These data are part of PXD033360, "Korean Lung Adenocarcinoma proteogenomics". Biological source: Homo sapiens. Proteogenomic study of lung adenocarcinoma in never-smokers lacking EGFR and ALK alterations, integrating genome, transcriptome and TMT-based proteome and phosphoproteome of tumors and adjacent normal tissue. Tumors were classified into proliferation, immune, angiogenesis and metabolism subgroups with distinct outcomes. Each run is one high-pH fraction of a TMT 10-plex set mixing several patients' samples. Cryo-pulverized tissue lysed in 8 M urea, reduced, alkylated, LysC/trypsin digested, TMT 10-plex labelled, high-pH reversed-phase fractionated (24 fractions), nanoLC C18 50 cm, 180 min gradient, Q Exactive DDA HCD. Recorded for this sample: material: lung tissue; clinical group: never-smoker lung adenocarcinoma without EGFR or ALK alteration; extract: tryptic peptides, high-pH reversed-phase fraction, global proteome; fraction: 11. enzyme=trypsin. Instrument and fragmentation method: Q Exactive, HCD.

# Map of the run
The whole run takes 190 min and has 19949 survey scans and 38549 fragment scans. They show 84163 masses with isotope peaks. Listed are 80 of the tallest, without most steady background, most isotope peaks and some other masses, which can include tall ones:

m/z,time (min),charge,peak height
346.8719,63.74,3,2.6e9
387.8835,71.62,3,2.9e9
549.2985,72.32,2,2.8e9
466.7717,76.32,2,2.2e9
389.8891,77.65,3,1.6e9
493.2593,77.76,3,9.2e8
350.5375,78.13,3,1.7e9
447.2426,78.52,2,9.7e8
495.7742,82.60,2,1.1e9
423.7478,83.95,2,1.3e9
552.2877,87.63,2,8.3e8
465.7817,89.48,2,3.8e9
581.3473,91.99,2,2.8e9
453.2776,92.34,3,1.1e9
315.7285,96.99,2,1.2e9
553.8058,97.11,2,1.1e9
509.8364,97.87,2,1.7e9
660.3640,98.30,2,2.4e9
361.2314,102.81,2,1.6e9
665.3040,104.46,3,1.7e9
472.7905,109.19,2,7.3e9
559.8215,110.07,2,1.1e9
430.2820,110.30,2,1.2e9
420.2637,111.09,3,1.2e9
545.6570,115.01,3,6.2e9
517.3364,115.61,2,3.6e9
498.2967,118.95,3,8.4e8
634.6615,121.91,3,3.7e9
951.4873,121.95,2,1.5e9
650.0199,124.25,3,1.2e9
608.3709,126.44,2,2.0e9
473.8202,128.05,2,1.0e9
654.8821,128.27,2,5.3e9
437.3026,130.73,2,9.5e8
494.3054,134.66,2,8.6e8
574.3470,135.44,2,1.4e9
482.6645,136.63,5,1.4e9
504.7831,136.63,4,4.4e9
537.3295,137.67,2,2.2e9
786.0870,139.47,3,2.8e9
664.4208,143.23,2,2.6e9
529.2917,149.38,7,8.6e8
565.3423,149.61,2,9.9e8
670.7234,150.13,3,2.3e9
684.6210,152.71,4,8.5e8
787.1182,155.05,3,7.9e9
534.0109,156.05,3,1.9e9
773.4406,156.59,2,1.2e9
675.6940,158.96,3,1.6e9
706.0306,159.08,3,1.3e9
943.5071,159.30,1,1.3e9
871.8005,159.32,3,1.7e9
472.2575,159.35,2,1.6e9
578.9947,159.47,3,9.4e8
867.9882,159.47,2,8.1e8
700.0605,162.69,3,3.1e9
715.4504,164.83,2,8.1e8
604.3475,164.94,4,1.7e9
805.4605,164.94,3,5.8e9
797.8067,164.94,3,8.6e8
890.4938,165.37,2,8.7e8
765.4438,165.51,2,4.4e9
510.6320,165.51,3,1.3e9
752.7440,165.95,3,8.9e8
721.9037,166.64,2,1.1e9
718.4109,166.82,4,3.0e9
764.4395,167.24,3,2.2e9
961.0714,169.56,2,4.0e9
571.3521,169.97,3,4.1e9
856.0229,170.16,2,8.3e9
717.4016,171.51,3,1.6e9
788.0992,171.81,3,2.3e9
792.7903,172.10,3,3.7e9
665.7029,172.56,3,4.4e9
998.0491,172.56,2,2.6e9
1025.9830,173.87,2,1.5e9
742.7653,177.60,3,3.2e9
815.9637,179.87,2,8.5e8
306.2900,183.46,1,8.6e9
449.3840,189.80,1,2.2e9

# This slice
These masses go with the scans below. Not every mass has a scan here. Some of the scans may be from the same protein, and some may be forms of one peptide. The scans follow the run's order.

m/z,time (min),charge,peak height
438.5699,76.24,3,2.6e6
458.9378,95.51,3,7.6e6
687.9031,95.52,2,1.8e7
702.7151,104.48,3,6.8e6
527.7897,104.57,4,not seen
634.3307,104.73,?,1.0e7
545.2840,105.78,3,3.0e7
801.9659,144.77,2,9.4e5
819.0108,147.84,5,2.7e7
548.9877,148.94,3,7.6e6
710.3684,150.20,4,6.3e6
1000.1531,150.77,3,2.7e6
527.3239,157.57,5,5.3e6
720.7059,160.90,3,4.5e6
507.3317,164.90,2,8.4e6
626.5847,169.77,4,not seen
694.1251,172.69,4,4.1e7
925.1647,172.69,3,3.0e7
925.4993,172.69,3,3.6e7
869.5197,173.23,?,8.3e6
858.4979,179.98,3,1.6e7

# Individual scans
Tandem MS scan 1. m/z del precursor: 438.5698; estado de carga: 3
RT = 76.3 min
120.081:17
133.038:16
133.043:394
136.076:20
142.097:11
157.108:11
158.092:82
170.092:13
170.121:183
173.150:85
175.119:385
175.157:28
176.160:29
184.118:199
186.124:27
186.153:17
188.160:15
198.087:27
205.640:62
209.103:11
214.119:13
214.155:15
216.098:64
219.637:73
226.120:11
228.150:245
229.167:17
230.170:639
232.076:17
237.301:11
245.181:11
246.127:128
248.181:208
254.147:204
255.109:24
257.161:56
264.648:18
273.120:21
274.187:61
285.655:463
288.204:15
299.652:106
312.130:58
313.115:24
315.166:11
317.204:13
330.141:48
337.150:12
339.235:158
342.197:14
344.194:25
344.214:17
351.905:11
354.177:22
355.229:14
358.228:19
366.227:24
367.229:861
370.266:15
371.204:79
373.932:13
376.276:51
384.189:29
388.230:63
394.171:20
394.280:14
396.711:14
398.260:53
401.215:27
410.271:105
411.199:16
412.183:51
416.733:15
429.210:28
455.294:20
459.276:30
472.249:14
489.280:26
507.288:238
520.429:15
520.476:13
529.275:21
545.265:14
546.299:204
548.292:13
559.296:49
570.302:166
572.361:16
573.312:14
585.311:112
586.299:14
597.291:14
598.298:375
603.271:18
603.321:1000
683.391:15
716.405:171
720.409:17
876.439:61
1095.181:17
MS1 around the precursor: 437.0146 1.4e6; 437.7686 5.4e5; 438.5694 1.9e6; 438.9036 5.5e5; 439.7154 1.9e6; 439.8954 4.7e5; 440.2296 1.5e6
Peaks accounted for: y1 175.119, y2 274.187, y3 388.230, y4 489.280, y5 546.299, y6 603.321, y7 716.405, y8 876.439, b1 367.229, b1^2 184.118, b2^2 219.637, b3 598.298, b3^2 299.652, y1-H2O 157.108, y1-NH3 158.092, y2-NH3 257.161, y3-NH3 371.204, y4-NH3 472.249, y5-NH3 529.275, y5-H2O^2 264.648, y6-H2O 585.311, y6-NH3 586.299, a1 339.235, a2 410.271, int(NV-CO) 186.124, int(TN-H2O) 198.087, int(NV) 214.119, int(TN) 216.098, int(AC(cam)) 232.076, int(GTN-H2O) 255.109, int(GTN) 273.120, int(TNV) 315.166, int(GGTN) 330.141, immonium C(cam) 133.043, cleaved tag 230.170
Proposed sequence: (tmt)-HAC(cam)IGGTNVR - 99%
From: Eukaryotic initiation factor 4A-I (EIF4A1, P60842) (or a close relative)

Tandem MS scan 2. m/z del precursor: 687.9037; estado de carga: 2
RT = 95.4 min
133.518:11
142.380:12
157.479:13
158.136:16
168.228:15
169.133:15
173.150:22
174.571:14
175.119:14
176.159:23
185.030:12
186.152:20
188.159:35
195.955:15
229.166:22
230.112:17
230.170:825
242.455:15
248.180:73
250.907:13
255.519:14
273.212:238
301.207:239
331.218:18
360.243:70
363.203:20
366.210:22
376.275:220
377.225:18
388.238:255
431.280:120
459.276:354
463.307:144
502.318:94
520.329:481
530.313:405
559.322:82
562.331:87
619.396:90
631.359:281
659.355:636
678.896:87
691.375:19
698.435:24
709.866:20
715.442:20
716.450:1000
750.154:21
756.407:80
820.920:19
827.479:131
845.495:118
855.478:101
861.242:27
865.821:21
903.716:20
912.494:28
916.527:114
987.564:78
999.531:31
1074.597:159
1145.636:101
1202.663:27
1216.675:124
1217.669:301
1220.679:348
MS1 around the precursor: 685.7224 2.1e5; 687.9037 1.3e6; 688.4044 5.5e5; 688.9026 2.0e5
Peaks accounted for: y1 376.275, y2 463.307, y3 520.329, y4 619.396, y5 716.450, y6 845.495, y7 916.527, y8 987.564, y9 1074.597, b1 301.207, b2 388.238, b3 459.276, b4 530.313, b5 659.355, b6 756.407, b7 855.478, b8 912.494, b9 999.531, y3-H2O 502.318, y5-H2O 698.435, y6-H2O 827.479, a1 273.212, a2 360.243, a3 431.280, a5 631.359, p-H2O^2 678.896, int(SAA) 230.112, cleaved tag 230.170
Proposed sequence: (tmt)-ASAAEPVGSK(tmt) - 99%
From: D-beta-hydroxybutyrate dehydrogenase, mitochondrial (BDH1, Q02338)

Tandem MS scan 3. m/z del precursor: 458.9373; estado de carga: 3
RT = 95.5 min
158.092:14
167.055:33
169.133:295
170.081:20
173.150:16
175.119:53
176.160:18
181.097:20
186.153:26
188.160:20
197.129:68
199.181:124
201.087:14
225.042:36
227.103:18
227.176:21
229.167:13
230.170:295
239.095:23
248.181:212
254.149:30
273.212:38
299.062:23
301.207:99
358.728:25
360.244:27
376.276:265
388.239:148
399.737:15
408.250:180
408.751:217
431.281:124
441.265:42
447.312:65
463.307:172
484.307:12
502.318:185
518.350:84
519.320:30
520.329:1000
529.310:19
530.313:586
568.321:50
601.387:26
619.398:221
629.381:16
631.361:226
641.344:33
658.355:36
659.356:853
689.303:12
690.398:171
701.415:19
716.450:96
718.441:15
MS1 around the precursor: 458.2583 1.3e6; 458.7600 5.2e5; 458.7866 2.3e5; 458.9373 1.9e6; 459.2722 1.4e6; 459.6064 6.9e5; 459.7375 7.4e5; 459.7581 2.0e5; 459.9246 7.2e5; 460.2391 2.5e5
The same neutral mass as scan 2, at another charge and at about the same time. The peaks in common include that scan's b2, b4, b5, y1, y2, y3, y4 and y5.
Peaks accounted for: y1 376.276, y2 463.307, y3 520.329, y4 619.398, y5 716.450, y5^2 358.728, b1 301.207, b2 388.239, b4 530.313, b5 659.356, y3-H2O 502.318, y4-H2O 601.387, b3-H2O 441.265, b5-H2O 641.344, a1 273.212, a2 360.244, a3 431.281, a5 631.361, int(PV-CO) 169.133, int(PV) 197.129, int(AE) 201.087, int(EP) 227.103, int(PVG) 254.149, cleaved tag 230.170
Proposed sequence: (tmt)-ASAAEPVGSK(tmt) - 99%
From: D-beta-hydroxybutyrate dehydrogenase, mitochondrial (BDH1, Q02338)

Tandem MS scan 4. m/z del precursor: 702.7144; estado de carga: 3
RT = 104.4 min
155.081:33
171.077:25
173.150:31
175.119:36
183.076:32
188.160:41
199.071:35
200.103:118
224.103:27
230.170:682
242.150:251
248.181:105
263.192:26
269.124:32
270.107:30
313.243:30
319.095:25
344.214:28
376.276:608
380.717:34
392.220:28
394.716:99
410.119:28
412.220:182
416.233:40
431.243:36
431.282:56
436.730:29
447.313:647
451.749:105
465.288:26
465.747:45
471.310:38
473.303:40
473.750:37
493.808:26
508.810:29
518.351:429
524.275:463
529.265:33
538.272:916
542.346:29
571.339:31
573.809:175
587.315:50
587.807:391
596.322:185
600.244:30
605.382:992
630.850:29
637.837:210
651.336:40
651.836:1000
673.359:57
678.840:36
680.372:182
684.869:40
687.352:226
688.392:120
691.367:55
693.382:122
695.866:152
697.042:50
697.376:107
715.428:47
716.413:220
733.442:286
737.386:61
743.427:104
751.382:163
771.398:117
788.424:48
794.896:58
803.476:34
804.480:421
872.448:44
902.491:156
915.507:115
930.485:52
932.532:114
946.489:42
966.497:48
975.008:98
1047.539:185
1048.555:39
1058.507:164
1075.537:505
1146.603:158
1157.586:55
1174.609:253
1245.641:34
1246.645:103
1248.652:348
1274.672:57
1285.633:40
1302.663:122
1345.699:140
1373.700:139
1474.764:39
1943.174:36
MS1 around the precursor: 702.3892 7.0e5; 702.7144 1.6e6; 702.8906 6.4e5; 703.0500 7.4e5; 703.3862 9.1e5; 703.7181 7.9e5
Peaks accounted for: y1 376.276, y2 447.313, y3 518.351, y4 605.382, y5 733.442, y6 804.480, y7 932.532, b2 473.303, b4 788.424, b4^2 394.716, b6 946.489, b6^2 473.750, b7 1075.537, b7^2 538.272, b8 1174.609, b8^2 587.807, b9 1302.663, b9^2 651.836, b10 1373.700, b10^2 687.352, b11^2 751.382, b12^2 794.896, y5-H2O 715.428, y5-NH3 716.413, y7-NH3 915.507, b4-NH3 771.398, b5-NH3 872.448, b5-NH3^2 436.730, b7-NH3 1058.507, b7-H2O^2 529.265, b8-NH3 1157.586, b9-NH3 1285.633, b10-NH3^2 678.840, a7 1047.539, a8 1146.603, a9 1274.672, a10 1345.699, p-NH3^3 697.042, int(QA) 200.103, cleaved tag 230.170, p-NH3^3+i 697.376
Proposed sequence: (tmt)-SRWETGEVQAQSAAK(tmt) - 99%
From: Lymphocyte-specific protein 1 (LSP1, P33241)

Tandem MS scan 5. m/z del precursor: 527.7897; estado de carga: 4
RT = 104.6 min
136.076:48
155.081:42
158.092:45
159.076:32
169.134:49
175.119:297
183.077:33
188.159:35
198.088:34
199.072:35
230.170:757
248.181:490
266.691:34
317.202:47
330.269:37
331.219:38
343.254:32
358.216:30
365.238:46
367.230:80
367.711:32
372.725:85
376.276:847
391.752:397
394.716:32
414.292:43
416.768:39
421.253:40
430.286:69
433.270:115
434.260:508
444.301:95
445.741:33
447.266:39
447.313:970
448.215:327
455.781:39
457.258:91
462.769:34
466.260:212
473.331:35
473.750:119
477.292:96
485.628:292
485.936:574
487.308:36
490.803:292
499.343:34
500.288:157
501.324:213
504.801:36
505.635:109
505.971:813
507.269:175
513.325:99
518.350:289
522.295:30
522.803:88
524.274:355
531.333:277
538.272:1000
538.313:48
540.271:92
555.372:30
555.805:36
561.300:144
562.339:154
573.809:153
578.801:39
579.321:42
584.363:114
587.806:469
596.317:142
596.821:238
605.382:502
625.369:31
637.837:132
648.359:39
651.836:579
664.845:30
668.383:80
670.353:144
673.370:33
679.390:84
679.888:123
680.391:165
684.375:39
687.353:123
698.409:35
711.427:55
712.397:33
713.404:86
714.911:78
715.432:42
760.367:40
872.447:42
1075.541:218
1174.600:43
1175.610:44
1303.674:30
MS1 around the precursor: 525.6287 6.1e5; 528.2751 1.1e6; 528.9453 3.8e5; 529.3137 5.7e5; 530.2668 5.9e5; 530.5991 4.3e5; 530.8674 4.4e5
Peaks accounted for: y1 376.276, y2 447.313, y3 518.350, y4 605.382, b1 317.202, b4^2 394.716, b6^2 473.750, b7 1075.541, b7^2 538.272, b8 1174.600, b8^2 587.806, b9^2 651.836, b10^2 687.353, y2-NH3 430.286, y3-NH3 501.324, y5-H2O 715.432, y5-H2O^2 358.216, b5-NH3 872.447, b8-H2O^2 578.801, cleaved tag 230.170, b8+i 1175.610
Proposed sequence: (tmt)-SRWETGEVQAQSAAK(tmt) isolated at M+2 - 99%
From: Lymphocyte-specific protein 1 (LSP1, P33241)

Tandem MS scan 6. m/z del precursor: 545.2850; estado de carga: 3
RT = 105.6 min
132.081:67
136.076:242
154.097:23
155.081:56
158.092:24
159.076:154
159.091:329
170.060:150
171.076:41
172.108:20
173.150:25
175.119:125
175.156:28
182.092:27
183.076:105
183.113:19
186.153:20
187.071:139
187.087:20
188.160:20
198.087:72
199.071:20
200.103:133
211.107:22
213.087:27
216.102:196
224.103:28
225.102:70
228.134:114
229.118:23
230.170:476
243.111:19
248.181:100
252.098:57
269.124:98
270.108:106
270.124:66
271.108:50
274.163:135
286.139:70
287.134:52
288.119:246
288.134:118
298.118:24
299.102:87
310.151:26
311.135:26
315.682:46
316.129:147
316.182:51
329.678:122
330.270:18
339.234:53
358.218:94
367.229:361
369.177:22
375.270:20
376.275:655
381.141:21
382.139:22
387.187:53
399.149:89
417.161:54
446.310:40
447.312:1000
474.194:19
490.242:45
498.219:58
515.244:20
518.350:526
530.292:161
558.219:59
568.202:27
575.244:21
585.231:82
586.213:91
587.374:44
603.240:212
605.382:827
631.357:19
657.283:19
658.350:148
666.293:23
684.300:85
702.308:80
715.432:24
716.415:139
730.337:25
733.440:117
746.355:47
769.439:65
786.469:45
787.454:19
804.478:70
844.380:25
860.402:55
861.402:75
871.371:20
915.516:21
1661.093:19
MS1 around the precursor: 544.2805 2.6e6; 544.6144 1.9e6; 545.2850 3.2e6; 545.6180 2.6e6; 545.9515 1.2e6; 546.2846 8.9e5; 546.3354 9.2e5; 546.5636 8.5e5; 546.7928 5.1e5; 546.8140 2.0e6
Relative to scan 4, the neutral mass is about 472.29 Da lighter. The peaks in common include that scan's y1, y2, y3, y4, y5 and y6. Shifted by that mass: scan 4's b4 to 316.129 (b2 here), b6 to 474.194 (b4 here), b7 to 603.240 (b5 here), b8 to 702.308 (b6 here).
Peaks accounted for: y1 376.275, y2 447.312, y3 518.350, y4 605.382, y5 733.440, y6 804.478, b2 316.129, b4 474.194, b5 603.240, b6 702.308, y4-H2O 587.374, y5-H2O 715.432, y5-NH3 716.415, y5-H2O^2 358.218, y6-H2O 786.469, y6-NH3 787.454, y7-NH3 915.516, b2-H2O 298.118, b5-H2O 585.231, b6-H2O 684.300, a2 288.134, a5 575.244, int(TG) 159.076, int(QA-CO) 172.108, int(GE) 187.071, int(QA) 200.103, int(EV-H2O) 211.107, int(VQ) 228.134, int(EV) 229.118, int(AQS-H2O) 269.124, int(ETG-H2O) 270.108, int(GEV) 286.139, int(AQS) 287.134, int(ETG) 288.119, int(TGEV) 387.187, int(ETGE) 417.161, immonium W 159.091, cleaved tag 230.170
Proposed sequence: WETGEVQAQSAAK(tmt) - 99%
From: Lymphocyte-specific protein 1 (LSP1, P33241)

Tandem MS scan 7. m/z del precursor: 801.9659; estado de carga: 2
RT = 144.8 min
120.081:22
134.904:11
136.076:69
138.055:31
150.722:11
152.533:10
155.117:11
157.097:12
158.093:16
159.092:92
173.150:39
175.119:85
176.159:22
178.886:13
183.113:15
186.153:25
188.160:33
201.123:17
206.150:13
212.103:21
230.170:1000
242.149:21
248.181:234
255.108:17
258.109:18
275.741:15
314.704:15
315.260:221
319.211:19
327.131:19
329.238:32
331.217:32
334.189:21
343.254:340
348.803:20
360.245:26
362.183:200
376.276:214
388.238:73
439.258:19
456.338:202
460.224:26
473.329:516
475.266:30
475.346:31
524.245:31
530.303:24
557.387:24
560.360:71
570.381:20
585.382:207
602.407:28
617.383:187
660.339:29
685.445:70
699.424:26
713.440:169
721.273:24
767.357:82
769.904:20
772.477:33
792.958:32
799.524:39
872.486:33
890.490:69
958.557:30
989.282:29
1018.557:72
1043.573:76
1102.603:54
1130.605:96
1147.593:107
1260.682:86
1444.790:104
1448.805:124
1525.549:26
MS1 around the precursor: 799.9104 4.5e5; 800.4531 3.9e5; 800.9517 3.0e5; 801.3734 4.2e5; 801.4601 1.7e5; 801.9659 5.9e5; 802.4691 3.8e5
Peaks accounted for: y1 376.276, y2 473.329, y3 560.360, y4 617.383, y6 890.490, y7 1018.557, y8 1147.593, y9 1260.682, b1 343.254, b2 456.338, b3 585.382, b4 713.440, b7 1043.573, b8 1130.605, y6-H2O 872.486, a1 315.260, a3 557.387, a4 685.445, a8 1102.603, p-H2O^2 792.958, int(EQ) 258.109, immonium W 159.092, cleaved tag 230.170
Proposed sequence: (tmt)-IIEQSWGSPK(tmt) - 99%
From: 60 kDa heat shock protein, mitochondrial (HSPD1, P10809)

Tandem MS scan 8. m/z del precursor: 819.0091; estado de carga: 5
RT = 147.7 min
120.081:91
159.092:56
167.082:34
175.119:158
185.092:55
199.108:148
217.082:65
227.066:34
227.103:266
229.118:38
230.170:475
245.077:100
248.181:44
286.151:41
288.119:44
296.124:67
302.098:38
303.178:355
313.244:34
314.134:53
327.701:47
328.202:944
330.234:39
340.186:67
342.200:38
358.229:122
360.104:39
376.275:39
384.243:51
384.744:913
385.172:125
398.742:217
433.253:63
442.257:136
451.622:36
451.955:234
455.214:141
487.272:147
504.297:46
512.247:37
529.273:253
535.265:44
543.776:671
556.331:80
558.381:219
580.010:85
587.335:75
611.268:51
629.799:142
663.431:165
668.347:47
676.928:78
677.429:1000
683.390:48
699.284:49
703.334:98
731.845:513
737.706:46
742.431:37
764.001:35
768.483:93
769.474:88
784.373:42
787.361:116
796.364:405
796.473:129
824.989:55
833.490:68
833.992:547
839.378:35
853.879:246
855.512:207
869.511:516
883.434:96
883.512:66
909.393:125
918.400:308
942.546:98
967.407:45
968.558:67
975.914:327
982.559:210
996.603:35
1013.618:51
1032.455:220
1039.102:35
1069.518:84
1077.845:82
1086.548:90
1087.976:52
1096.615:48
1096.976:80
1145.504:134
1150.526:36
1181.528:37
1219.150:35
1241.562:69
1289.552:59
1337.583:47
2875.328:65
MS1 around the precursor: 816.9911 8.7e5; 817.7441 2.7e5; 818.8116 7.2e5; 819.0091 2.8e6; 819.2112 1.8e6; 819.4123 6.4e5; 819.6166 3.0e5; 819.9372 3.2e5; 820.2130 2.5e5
Peaks accounted for: y1 175.119, y2 303.178, y4 529.273, y8 1086.548, y8^2 543.776, y10^2 629.799, y11^2 703.334, y12^2 731.845, y13^2 796.364, y14^2 853.879, y15^2 918.400, y16^2 975.914, y17^2 1032.455, y18^2 1096.976, y19^2 1145.504, y19^3 764.001, y23^2 1337.583, y26^3 1077.845, b1 358.229, b2 487.272, y2-NH3 286.151, y4-NH3 512.247, y5-NH3 668.347, y7-NH3 883.434, y8-NH3 1069.518, y8-NH3^2 535.265, y10-NH3 1241.562, y13-H2O^2 787.361, y15-H2O^2 909.393, y16-NH3^2 967.407, y18-H2O^2 1087.976, b4-CH4SO 683.390, b5-CH4SO 796.473, b6-CH4SO 883.512, a1 330.234, int(SEA) 288.119, int(PSE-H2O) 296.124, int(DEG) 302.098, int(PSE) 314.134, int(PEL) 340.186, int(DED) 360.104, int(PSEA) 385.172, int(PELD) 455.214, int(SLK(tmt)) 558.381, int(PSEAPE) 611.268, int(PELDED) 699.284, immonium F 120.081, immonium W 159.092, cleaved tag 230.170
Proposed sequence: (tmt)-QEM(ox)LLSLK(tmt)PSEAPELDEDEGFGDWSQRPEQR - 99%
From: Lymphocyte-specific protein 1 (LSP1, P33241)

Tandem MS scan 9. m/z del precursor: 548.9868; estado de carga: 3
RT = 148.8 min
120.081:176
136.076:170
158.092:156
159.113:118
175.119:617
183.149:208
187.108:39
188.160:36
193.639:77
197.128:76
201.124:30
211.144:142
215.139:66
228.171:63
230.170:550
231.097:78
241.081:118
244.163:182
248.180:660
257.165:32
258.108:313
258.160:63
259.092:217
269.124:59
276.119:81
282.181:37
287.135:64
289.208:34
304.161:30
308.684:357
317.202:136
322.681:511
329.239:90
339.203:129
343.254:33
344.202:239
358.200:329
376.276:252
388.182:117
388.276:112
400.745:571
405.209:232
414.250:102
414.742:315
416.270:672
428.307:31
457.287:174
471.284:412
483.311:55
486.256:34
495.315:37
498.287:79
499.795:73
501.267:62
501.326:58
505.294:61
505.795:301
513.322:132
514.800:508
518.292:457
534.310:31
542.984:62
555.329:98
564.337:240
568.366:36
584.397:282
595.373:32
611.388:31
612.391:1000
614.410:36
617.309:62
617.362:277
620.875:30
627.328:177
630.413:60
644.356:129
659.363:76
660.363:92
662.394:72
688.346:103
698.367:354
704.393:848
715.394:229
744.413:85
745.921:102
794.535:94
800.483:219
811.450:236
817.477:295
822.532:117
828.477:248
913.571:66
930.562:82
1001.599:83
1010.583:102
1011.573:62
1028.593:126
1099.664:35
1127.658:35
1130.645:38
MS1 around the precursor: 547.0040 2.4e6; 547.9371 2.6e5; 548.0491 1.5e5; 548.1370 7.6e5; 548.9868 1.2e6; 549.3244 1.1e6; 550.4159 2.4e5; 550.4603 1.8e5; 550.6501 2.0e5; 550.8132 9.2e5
Peaks accounted for: y1 175.119, y5 617.362, y6 704.393, y7 817.477, y8 930.562, b1 343.254, b7 1028.593, y1-NH3 158.092, p-H2O^3 542.984, cleaved tag 230.170
Proposed sequence: (tmt)-IEENILSSELLR - 90%
From: Desmoglein-3 (DSG3, P32926)

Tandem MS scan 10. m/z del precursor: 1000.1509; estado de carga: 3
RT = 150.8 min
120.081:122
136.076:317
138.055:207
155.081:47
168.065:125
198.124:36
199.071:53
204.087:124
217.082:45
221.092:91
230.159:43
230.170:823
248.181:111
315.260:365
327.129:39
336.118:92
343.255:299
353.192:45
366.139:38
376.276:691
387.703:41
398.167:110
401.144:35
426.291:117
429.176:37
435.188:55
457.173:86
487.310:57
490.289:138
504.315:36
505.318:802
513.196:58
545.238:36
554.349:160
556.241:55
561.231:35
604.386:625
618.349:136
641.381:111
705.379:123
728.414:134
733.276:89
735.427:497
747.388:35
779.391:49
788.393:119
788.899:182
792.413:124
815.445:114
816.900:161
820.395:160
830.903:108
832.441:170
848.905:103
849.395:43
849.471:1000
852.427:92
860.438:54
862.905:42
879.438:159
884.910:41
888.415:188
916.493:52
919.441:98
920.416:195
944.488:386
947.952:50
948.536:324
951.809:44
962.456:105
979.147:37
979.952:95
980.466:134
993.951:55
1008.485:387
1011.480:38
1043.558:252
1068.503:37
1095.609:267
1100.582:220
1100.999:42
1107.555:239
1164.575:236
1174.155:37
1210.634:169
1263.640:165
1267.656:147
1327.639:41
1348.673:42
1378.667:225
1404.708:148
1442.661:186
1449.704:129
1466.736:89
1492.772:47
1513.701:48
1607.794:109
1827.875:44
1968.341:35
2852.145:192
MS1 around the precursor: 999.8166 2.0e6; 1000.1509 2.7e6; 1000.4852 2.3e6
Peaks accounted for: y1 376.276, y2 505.318, y3 604.386, y4 735.427, y5 849.471, y6 948.536, y7 1095.609, y8 1210.634, y9 1267.656, b1 343.255, b2 490.289, b3 618.349, b4 705.379, b5 792.413, b6 879.438, b7 1008.485, b8 1107.555, b9 1164.575, b10 1327.639, b11 1442.661, b12 1513.701, y2-H2O 487.310, y5-NH3 832.441, y12-CH4SO 1492.772, y13-CH4SO 1607.794, y15-CH4SO 1827.875, b2-CH4SO 426.291, b3-CH4SO 554.349, b4-CH4SO 641.381, b5-CH4SO 728.414, b6-CH4SO 815.445, b7-CH4SO 944.488, b8-CH4SO 1043.558, b9-CH4SO 1100.582, b10-CH4SO 1263.640, b11-CH4SO 1378.667, b12-CH4SO 1449.704, a1 315.260, int(SE-H2O) 199.071, int(SE) 217.082, int(GY) 221.092, int(GYD) 336.118, int(VGYD) 435.188, immonium F 120.081, immonium Y 136.076, cleaved tag 230.170
Proposed sequence: (tmt)-IM(ox)QSSSEVGYDAM(ox)AGDFVNMVEK(tmt) - 99%
From: 60 kDa heat shock protein, mitochondrial (HSPD1, P10809)

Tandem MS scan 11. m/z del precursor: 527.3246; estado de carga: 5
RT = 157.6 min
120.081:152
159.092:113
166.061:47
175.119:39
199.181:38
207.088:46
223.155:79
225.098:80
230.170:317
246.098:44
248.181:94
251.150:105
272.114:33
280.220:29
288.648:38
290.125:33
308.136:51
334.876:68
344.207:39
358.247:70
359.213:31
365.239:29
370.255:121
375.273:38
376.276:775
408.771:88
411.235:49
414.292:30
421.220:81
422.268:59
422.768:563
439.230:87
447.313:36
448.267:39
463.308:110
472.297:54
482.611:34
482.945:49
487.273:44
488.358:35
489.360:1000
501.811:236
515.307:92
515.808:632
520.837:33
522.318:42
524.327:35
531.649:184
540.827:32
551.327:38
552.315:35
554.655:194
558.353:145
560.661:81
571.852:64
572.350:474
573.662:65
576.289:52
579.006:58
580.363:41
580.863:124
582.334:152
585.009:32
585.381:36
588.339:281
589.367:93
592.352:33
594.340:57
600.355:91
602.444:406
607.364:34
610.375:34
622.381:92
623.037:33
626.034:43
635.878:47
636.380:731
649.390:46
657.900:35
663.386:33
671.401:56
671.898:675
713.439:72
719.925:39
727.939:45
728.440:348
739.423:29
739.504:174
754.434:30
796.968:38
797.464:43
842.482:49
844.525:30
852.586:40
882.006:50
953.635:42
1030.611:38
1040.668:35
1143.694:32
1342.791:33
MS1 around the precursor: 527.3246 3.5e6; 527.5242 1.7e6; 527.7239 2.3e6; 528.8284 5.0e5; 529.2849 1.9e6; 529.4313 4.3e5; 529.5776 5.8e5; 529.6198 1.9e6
Peaks accounted for: y1 376.276, y2 489.360, y3 602.444, y4 739.504, y4^2 370.255, y5 852.586, y6 953.635, y7 1040.668, y7^2 520.837, y8^2 589.367, b2^2 358.247, b3 844.525, b3^2 422.768, b4 1030.611, b4^2 515.808, b5 1143.694, b5^2 572.350, b6^2 636.380, b7 1342.791, b7^2 671.898, b8^2 728.440, b9^2 796.968, b9^3 531.649, b10^3 560.661, b11^3 594.340, y8-H2O^2 580.363, b7-NH3^2 663.386, b8-NH3^2 719.925, b11-H2O^2 882.006, int(HS-H2O) 207.088, int(IH-CO) 223.155, int(HS) 225.098, int(IH) 251.150, int(IHST) 439.230, immonium W 159.092, cleaved tag 230.170, b9^2+i 797.464
Proposed sequence: (tmt)-K(tmt)QEWIQAIHSTIHLLK(tmt) - 99%
From: Switch-associated protein 70 (SWAP70, Q9UH65)

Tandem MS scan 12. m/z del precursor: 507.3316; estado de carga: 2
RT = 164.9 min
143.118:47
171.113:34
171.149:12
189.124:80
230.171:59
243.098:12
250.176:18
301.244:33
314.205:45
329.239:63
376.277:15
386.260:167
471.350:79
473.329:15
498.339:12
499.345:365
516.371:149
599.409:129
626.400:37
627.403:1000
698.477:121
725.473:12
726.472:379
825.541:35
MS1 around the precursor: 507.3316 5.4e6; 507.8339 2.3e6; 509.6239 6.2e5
Peaks accounted for: y2 189.124, b1 329.239, b2 386.260, b3 499.345, b4 627.403, b5 726.472, b6 825.541, y2-H2O 171.113, a1 301.244, a3 471.350, a4 599.409, a5 698.477, cleaved tag 230.171
Proposed sequence: (tmt)-VGLQVVAV - 99%
From: 60 kDa heat shock protein, mitochondrial (HSPD1, P10809)

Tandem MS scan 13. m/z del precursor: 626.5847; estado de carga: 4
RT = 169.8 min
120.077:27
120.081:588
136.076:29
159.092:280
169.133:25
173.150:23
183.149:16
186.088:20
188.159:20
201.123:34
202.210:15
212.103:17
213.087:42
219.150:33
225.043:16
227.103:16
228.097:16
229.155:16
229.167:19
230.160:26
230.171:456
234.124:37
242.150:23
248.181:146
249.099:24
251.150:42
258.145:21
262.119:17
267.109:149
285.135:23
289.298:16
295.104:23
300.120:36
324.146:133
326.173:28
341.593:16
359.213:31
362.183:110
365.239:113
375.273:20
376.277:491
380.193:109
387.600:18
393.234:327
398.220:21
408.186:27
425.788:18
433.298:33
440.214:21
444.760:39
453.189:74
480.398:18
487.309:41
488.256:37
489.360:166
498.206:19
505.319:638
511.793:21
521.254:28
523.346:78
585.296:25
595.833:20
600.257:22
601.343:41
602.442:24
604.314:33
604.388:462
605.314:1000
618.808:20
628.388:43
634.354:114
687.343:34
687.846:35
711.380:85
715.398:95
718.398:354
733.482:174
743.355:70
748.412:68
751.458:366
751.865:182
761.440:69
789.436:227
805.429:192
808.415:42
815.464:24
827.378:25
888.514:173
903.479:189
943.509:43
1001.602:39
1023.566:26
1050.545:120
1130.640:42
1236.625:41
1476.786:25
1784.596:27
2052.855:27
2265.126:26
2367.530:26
Peaks accounted for: y1 376.277, y2 505.319, y3 604.388, y4 751.458, y5 888.514, y5^2 444.760, y6 1001.602, y7 1130.640, y8^2 634.354, b1 393.234, b3 605.314, b4 718.398, b5 789.436, b6 903.479, b7 1050.545, b8 1236.625, b9^2 687.343, b10^2 751.865, b11^2 808.415, y2-H2O 487.309, b10-NH3^2 743.355, a1 365.239, a5 761.440, int(AN) 186.088, int(PD) 213.087, int(NF-CO) 234.124, int(HE-H2O) 249.099, int(LH) 251.150, int(NF) 262.119, int(HE) 267.109, int(HF) 285.135, int(WH) 324.146, int(PDL) 326.173, int(HEL-H2O) 362.183, int(HEL) 380.193, int(LHF) 398.220, int(WHE) 453.189, int(FWHE) 600.257, immonium F 120.081, immonium Y 136.076, immonium W 159.092, cleaved tag 230.171, b9^2+i 687.846
Proposed sequence: (tmt)-YPDLANFWHELHFVEK(tmt) - 99%
From: Formin-like protein 3 (FMNL3, Q8IVF7)

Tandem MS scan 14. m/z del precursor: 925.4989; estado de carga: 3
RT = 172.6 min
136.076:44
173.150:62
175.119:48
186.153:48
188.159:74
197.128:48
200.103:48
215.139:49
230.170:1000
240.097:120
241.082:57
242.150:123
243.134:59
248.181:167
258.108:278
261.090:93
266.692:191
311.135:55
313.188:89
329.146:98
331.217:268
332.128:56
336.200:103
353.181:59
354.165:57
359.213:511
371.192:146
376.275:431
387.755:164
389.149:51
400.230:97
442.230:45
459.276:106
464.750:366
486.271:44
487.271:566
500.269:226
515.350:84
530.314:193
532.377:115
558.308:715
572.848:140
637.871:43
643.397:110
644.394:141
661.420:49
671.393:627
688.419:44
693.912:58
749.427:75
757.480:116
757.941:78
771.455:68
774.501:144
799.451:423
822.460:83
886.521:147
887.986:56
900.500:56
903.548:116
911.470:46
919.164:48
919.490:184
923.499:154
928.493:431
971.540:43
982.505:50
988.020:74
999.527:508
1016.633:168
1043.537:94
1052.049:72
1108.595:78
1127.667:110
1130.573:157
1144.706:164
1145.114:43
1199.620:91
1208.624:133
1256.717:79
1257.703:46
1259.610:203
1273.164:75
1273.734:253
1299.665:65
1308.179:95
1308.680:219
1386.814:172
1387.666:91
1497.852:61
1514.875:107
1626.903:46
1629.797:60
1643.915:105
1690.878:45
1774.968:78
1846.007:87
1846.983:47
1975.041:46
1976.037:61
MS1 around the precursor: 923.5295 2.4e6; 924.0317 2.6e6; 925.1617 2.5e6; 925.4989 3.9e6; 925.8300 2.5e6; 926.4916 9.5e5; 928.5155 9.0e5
Peaks accounted for: y1 376.275, y2 532.377, y2^2 266.692, y3 661.420, y3^2 331.217, y4 774.501, y4^2 387.755, y5 903.548, y6 1016.633, y7^2 572.848, y8 1273.734, y9 1386.814, y9^2 693.912, y10 1514.875, y10^2 757.941, y11 1643.915, y11^2 822.460, y12 1774.968, y12^2 887.986, y13 1846.007, y13^2 923.499, y14 1975.041, y14^2 988.020, y15^2 1052.049, y16^2 1108.595, b1 359.213, b2 487.271, b3 558.308, b4 671.393, b5 799.451, b6 928.493, b7 999.527, b8 1130.573, b9 1259.610, b10 1387.666, b12 1629.797, b18^2 1199.620, y2-NH3 515.350, y3-NH3 644.394, y4-NH3 757.480, y5-NH3 886.521, y7-NH3 1127.667, y8-NH3 1256.717, y10-NH3 1497.852, y10-NH3^2 749.427, y11-NH3 1626.903, y15-NH3^2 1043.537, b6-NH3 911.470, b7-NH3 982.505, a2 459.276, a3 530.314, a4 643.397, a5 771.455, a6 900.500, a7 971.540, p-H2O^3 919.164, p-NH3^3 919.490, int(QA) 200.103, int(LE-CO) 215.139, int(QE-H2O) 240.097, int(LQ) 242.150, int(LE) 243.134, int(QE) 258.108, int(ME) 261.090, int(QEA-H2O) 311.135, int(QAL) 313.188, int(QEA) 329.146, int(EAM) 332.128, int(LQE-H2O) 353.181, int(LQE) 371.192, int(MEQ) 389.149, int(ALQE) 442.230, cleaved tag 230.170, y14+i 1976.037
Proposed sequence: (tmt)-EQALQEAMEQLEQLELERK(tmt) isolated at M+1 - 99%
From: Switch-associated protein 70 (SWAP70, Q9UH65)

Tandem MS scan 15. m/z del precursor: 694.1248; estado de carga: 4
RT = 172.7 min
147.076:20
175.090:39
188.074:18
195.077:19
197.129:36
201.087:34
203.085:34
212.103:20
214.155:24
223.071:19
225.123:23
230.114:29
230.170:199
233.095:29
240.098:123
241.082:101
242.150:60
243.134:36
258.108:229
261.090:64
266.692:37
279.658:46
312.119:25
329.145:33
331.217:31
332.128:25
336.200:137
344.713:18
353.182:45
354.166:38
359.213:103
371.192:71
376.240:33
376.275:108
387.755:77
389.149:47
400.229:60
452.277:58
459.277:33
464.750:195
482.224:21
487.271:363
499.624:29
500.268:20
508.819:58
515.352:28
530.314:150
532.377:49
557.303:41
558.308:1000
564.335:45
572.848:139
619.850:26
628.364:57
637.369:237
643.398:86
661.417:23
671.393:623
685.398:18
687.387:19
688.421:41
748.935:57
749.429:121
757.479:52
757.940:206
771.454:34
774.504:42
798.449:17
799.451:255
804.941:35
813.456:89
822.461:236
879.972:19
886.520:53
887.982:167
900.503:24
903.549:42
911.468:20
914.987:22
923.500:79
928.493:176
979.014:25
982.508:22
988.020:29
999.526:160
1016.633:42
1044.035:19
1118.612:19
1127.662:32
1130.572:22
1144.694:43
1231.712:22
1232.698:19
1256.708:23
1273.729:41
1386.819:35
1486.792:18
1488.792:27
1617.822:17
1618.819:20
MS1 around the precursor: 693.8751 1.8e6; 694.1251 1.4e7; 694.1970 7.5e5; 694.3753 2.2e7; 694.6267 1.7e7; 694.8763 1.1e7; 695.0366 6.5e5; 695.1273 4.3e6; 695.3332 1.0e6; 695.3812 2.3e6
Peaks accounted for: y1 376.275, y2 532.377, y2^2 266.692, y3 661.417, y3^2 331.217, y4 774.504, y4^2 387.755, y5 903.549, y5^2 452.277, y6 1016.633, y6^2 508.819, y7 1144.694, y7^2 572.848, y8 1273.729, y8^2 637.369, y9 1386.819, y10^2 757.940, y11^2 822.461, y12^2 887.982, y13^2 923.500, y14^2 988.020, b1 359.213, b2 487.271, b3 558.308, b4 671.393, b5 799.451, b6 928.493, b7 999.526, b8 1130.572, y2-NH3 515.352, y4-NH3 757.479, y5-NH3 886.520, y7-NH3 1127.662, y7-NH3^2 564.335, y8-NH3 1256.708, y8-H2O^2 628.364, y9-NH3^2 685.398, y10-H2O^2 748.935, y10-NH3^2 749.429, y11-H2O^2 813.456, y13-NH3^2 914.987, y14-H2O^2 979.014, b6-NH3 911.468, b7-NH3 982.508, a2 459.277, a3 530.314, a4 643.398, a5 771.454, a6 900.503, int(AM-CO) 175.090, int(EA) 201.087, int(AM) 203.085, int(LQ-CO) 214.155, int(LE-H2O) 225.123, int(QE-CO) 230.114, int(ME-CO) 233.095, int(QE-H2O) 240.098, int(LQ) 242.150, int(LE) 243.134, int(QE) 258.108, int(ME) 261.090, int(QEA) 329.145, int(EAM) 332.128, int(LQE-H2O) 353.182, int(LQE) 371.192, int(MEQ) 389.149, cleaved tag 230.170
Proposed sequence: (tmt)-EQALQEAMEQLEQLELERK(tmt) - 99%
From: Switch-associated protein 70 (SWAP70, Q9UH65)

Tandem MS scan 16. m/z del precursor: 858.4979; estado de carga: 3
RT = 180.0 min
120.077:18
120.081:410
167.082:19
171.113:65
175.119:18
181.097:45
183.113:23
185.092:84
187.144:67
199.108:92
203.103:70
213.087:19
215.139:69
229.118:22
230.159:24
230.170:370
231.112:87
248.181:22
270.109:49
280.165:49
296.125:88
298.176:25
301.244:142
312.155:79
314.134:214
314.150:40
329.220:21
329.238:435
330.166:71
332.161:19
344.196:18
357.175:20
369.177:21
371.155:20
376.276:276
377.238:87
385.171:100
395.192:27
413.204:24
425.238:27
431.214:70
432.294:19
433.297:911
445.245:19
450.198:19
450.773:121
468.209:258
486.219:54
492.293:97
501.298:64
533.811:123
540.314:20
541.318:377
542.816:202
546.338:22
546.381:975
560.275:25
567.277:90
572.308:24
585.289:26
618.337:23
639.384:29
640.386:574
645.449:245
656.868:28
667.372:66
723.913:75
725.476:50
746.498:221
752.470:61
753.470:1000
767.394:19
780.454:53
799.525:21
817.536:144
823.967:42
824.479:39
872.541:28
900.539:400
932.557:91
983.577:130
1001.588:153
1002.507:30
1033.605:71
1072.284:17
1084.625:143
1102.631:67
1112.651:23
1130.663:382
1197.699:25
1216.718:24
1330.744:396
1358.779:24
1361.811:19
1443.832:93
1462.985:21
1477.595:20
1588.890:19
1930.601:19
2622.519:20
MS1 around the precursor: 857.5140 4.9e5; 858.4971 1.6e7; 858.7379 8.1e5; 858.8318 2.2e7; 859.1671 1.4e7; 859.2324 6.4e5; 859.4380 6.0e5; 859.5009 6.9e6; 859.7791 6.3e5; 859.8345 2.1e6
Peaks accounted for: y1 376.276, y2 433.297, y3 546.381, y4 645.449, y5 746.498, y6 817.536, y7 932.557, y8 1033.605, y9 1130.663, y11 1358.779, b1 329.238, b3 541.318, b4 640.386, b5 753.470, b6 900.539, b7 1001.588, b8 1102.631, b10 1330.744, b11 1443.832, y6-H2O 799.525, y9-H2O 1112.651, b7-H2O 983.577, b8-H2O 1084.625, b9-H2O 1197.699, a1 301.244, a5 725.476, a6 872.541, int(IG) 171.113, int(PT-H2O) 181.097, int(PD-CO) 185.092, int(TI-CO) 187.144, int(PT) 199.108, int(TT) 203.103, int(PD) 213.087, int(TI) 215.139, int(ID) 229.118, int(PTD-H2O) 296.125, int(PDV) 312.155, int(PTD) 314.134, int(TID) 330.166, int(PTDA) 385.171, int(PDVL) 425.238, int(TTID) 431.214, int(PTDAT) 486.219, int(PDVLF) 572.308, int(PTDATV) 585.289, immonium F 120.081, cleaved tag 230.170
Proposed sequence: (tmt)-VPDVLFTTIDLPTDATVIGK(tmt) - 99%
From: C2 domain-containing protein 5 (C2CD5, Q86YS7)

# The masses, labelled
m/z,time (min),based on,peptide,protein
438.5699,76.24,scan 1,(tmt)-HAC(cam)IGGTNVR,EIF4A1 (or a close relative)
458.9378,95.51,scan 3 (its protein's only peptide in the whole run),(tmt)-ASAAEPVGSK(tmt),BDH1 (rests on one peptide)
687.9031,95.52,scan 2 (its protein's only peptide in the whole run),(tmt)-ASAAEPVGSK(tmt),BDH1 (rests on one peptide)
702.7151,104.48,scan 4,(tmt)-SRWETGEVQAQSAAK(tmt),LSP1
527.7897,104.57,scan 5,(tmt)-SRWETGEVQAQSAAK(tmt) isolated at M+2,LSP1
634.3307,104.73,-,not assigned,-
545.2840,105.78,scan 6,WETGEVQAQSAAK(tmt),LSP1
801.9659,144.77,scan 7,(tmt)-IIEQSWGSPK(tmt),HSPD1
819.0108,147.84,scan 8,(tmt)-QEM(ox)LLSLK(tmt)PSEAPELDEDEGFGDWSQRPEQR,LSP1
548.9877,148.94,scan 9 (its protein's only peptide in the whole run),(tmt)-IEENILSSELLR,DSG3 (rests on one peptide)
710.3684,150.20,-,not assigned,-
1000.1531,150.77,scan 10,(tmt)-IM(ox)QSSSEVGYDAM(ox)AGDFVNMVEK(tmt),HSPD1
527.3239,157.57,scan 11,(tmt)-K(tmt)QEWIQAIHSTIHLLK(tmt),SWAP70
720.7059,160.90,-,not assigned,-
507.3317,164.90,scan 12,(tmt)-VGLQVVAV,HSPD1
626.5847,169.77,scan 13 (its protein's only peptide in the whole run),(tmt)-YPDLANFWHELHFVEK(tmt),FMNL3 (rests on one peptide)
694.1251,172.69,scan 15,(tmt)-EQALQEAMEQLEQLELERK(tmt),SWAP70
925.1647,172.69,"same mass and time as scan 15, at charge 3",(tmt)-EQALQEAMEQLEQLELERK(tmt),SWAP70
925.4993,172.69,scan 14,(tmt)-EQALQEAMEQLEQLELERK(tmt) isolated at M+1,SWAP70
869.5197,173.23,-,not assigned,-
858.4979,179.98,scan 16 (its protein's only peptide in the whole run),(tmt)-VPDVLFTTIDLPTDATVIGK(tmt),C2CD5 (rests on one peptide)

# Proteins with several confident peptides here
- Scans 4, 5, 6 and 8: 3 peptides of Lymphocyte-specific protein 1 (LSP1, P33241). These scans cover residues 61-91 and 265-279 of its 339 residues.
- Scans 7, 10 and 12: 3 peptides of 60 kDa heat shock protein, mitochondrial (HSPD1, P10809). These scans cover residues 63-72, 293-300 and 494-516 of its 573 residues.
- Scans 11, 14 and 15: 2 peptides of Switch-associated protein 70 (SWAP70, Q9UH65). These scans cover residues 294-309 and 493-511 of its 585 residues.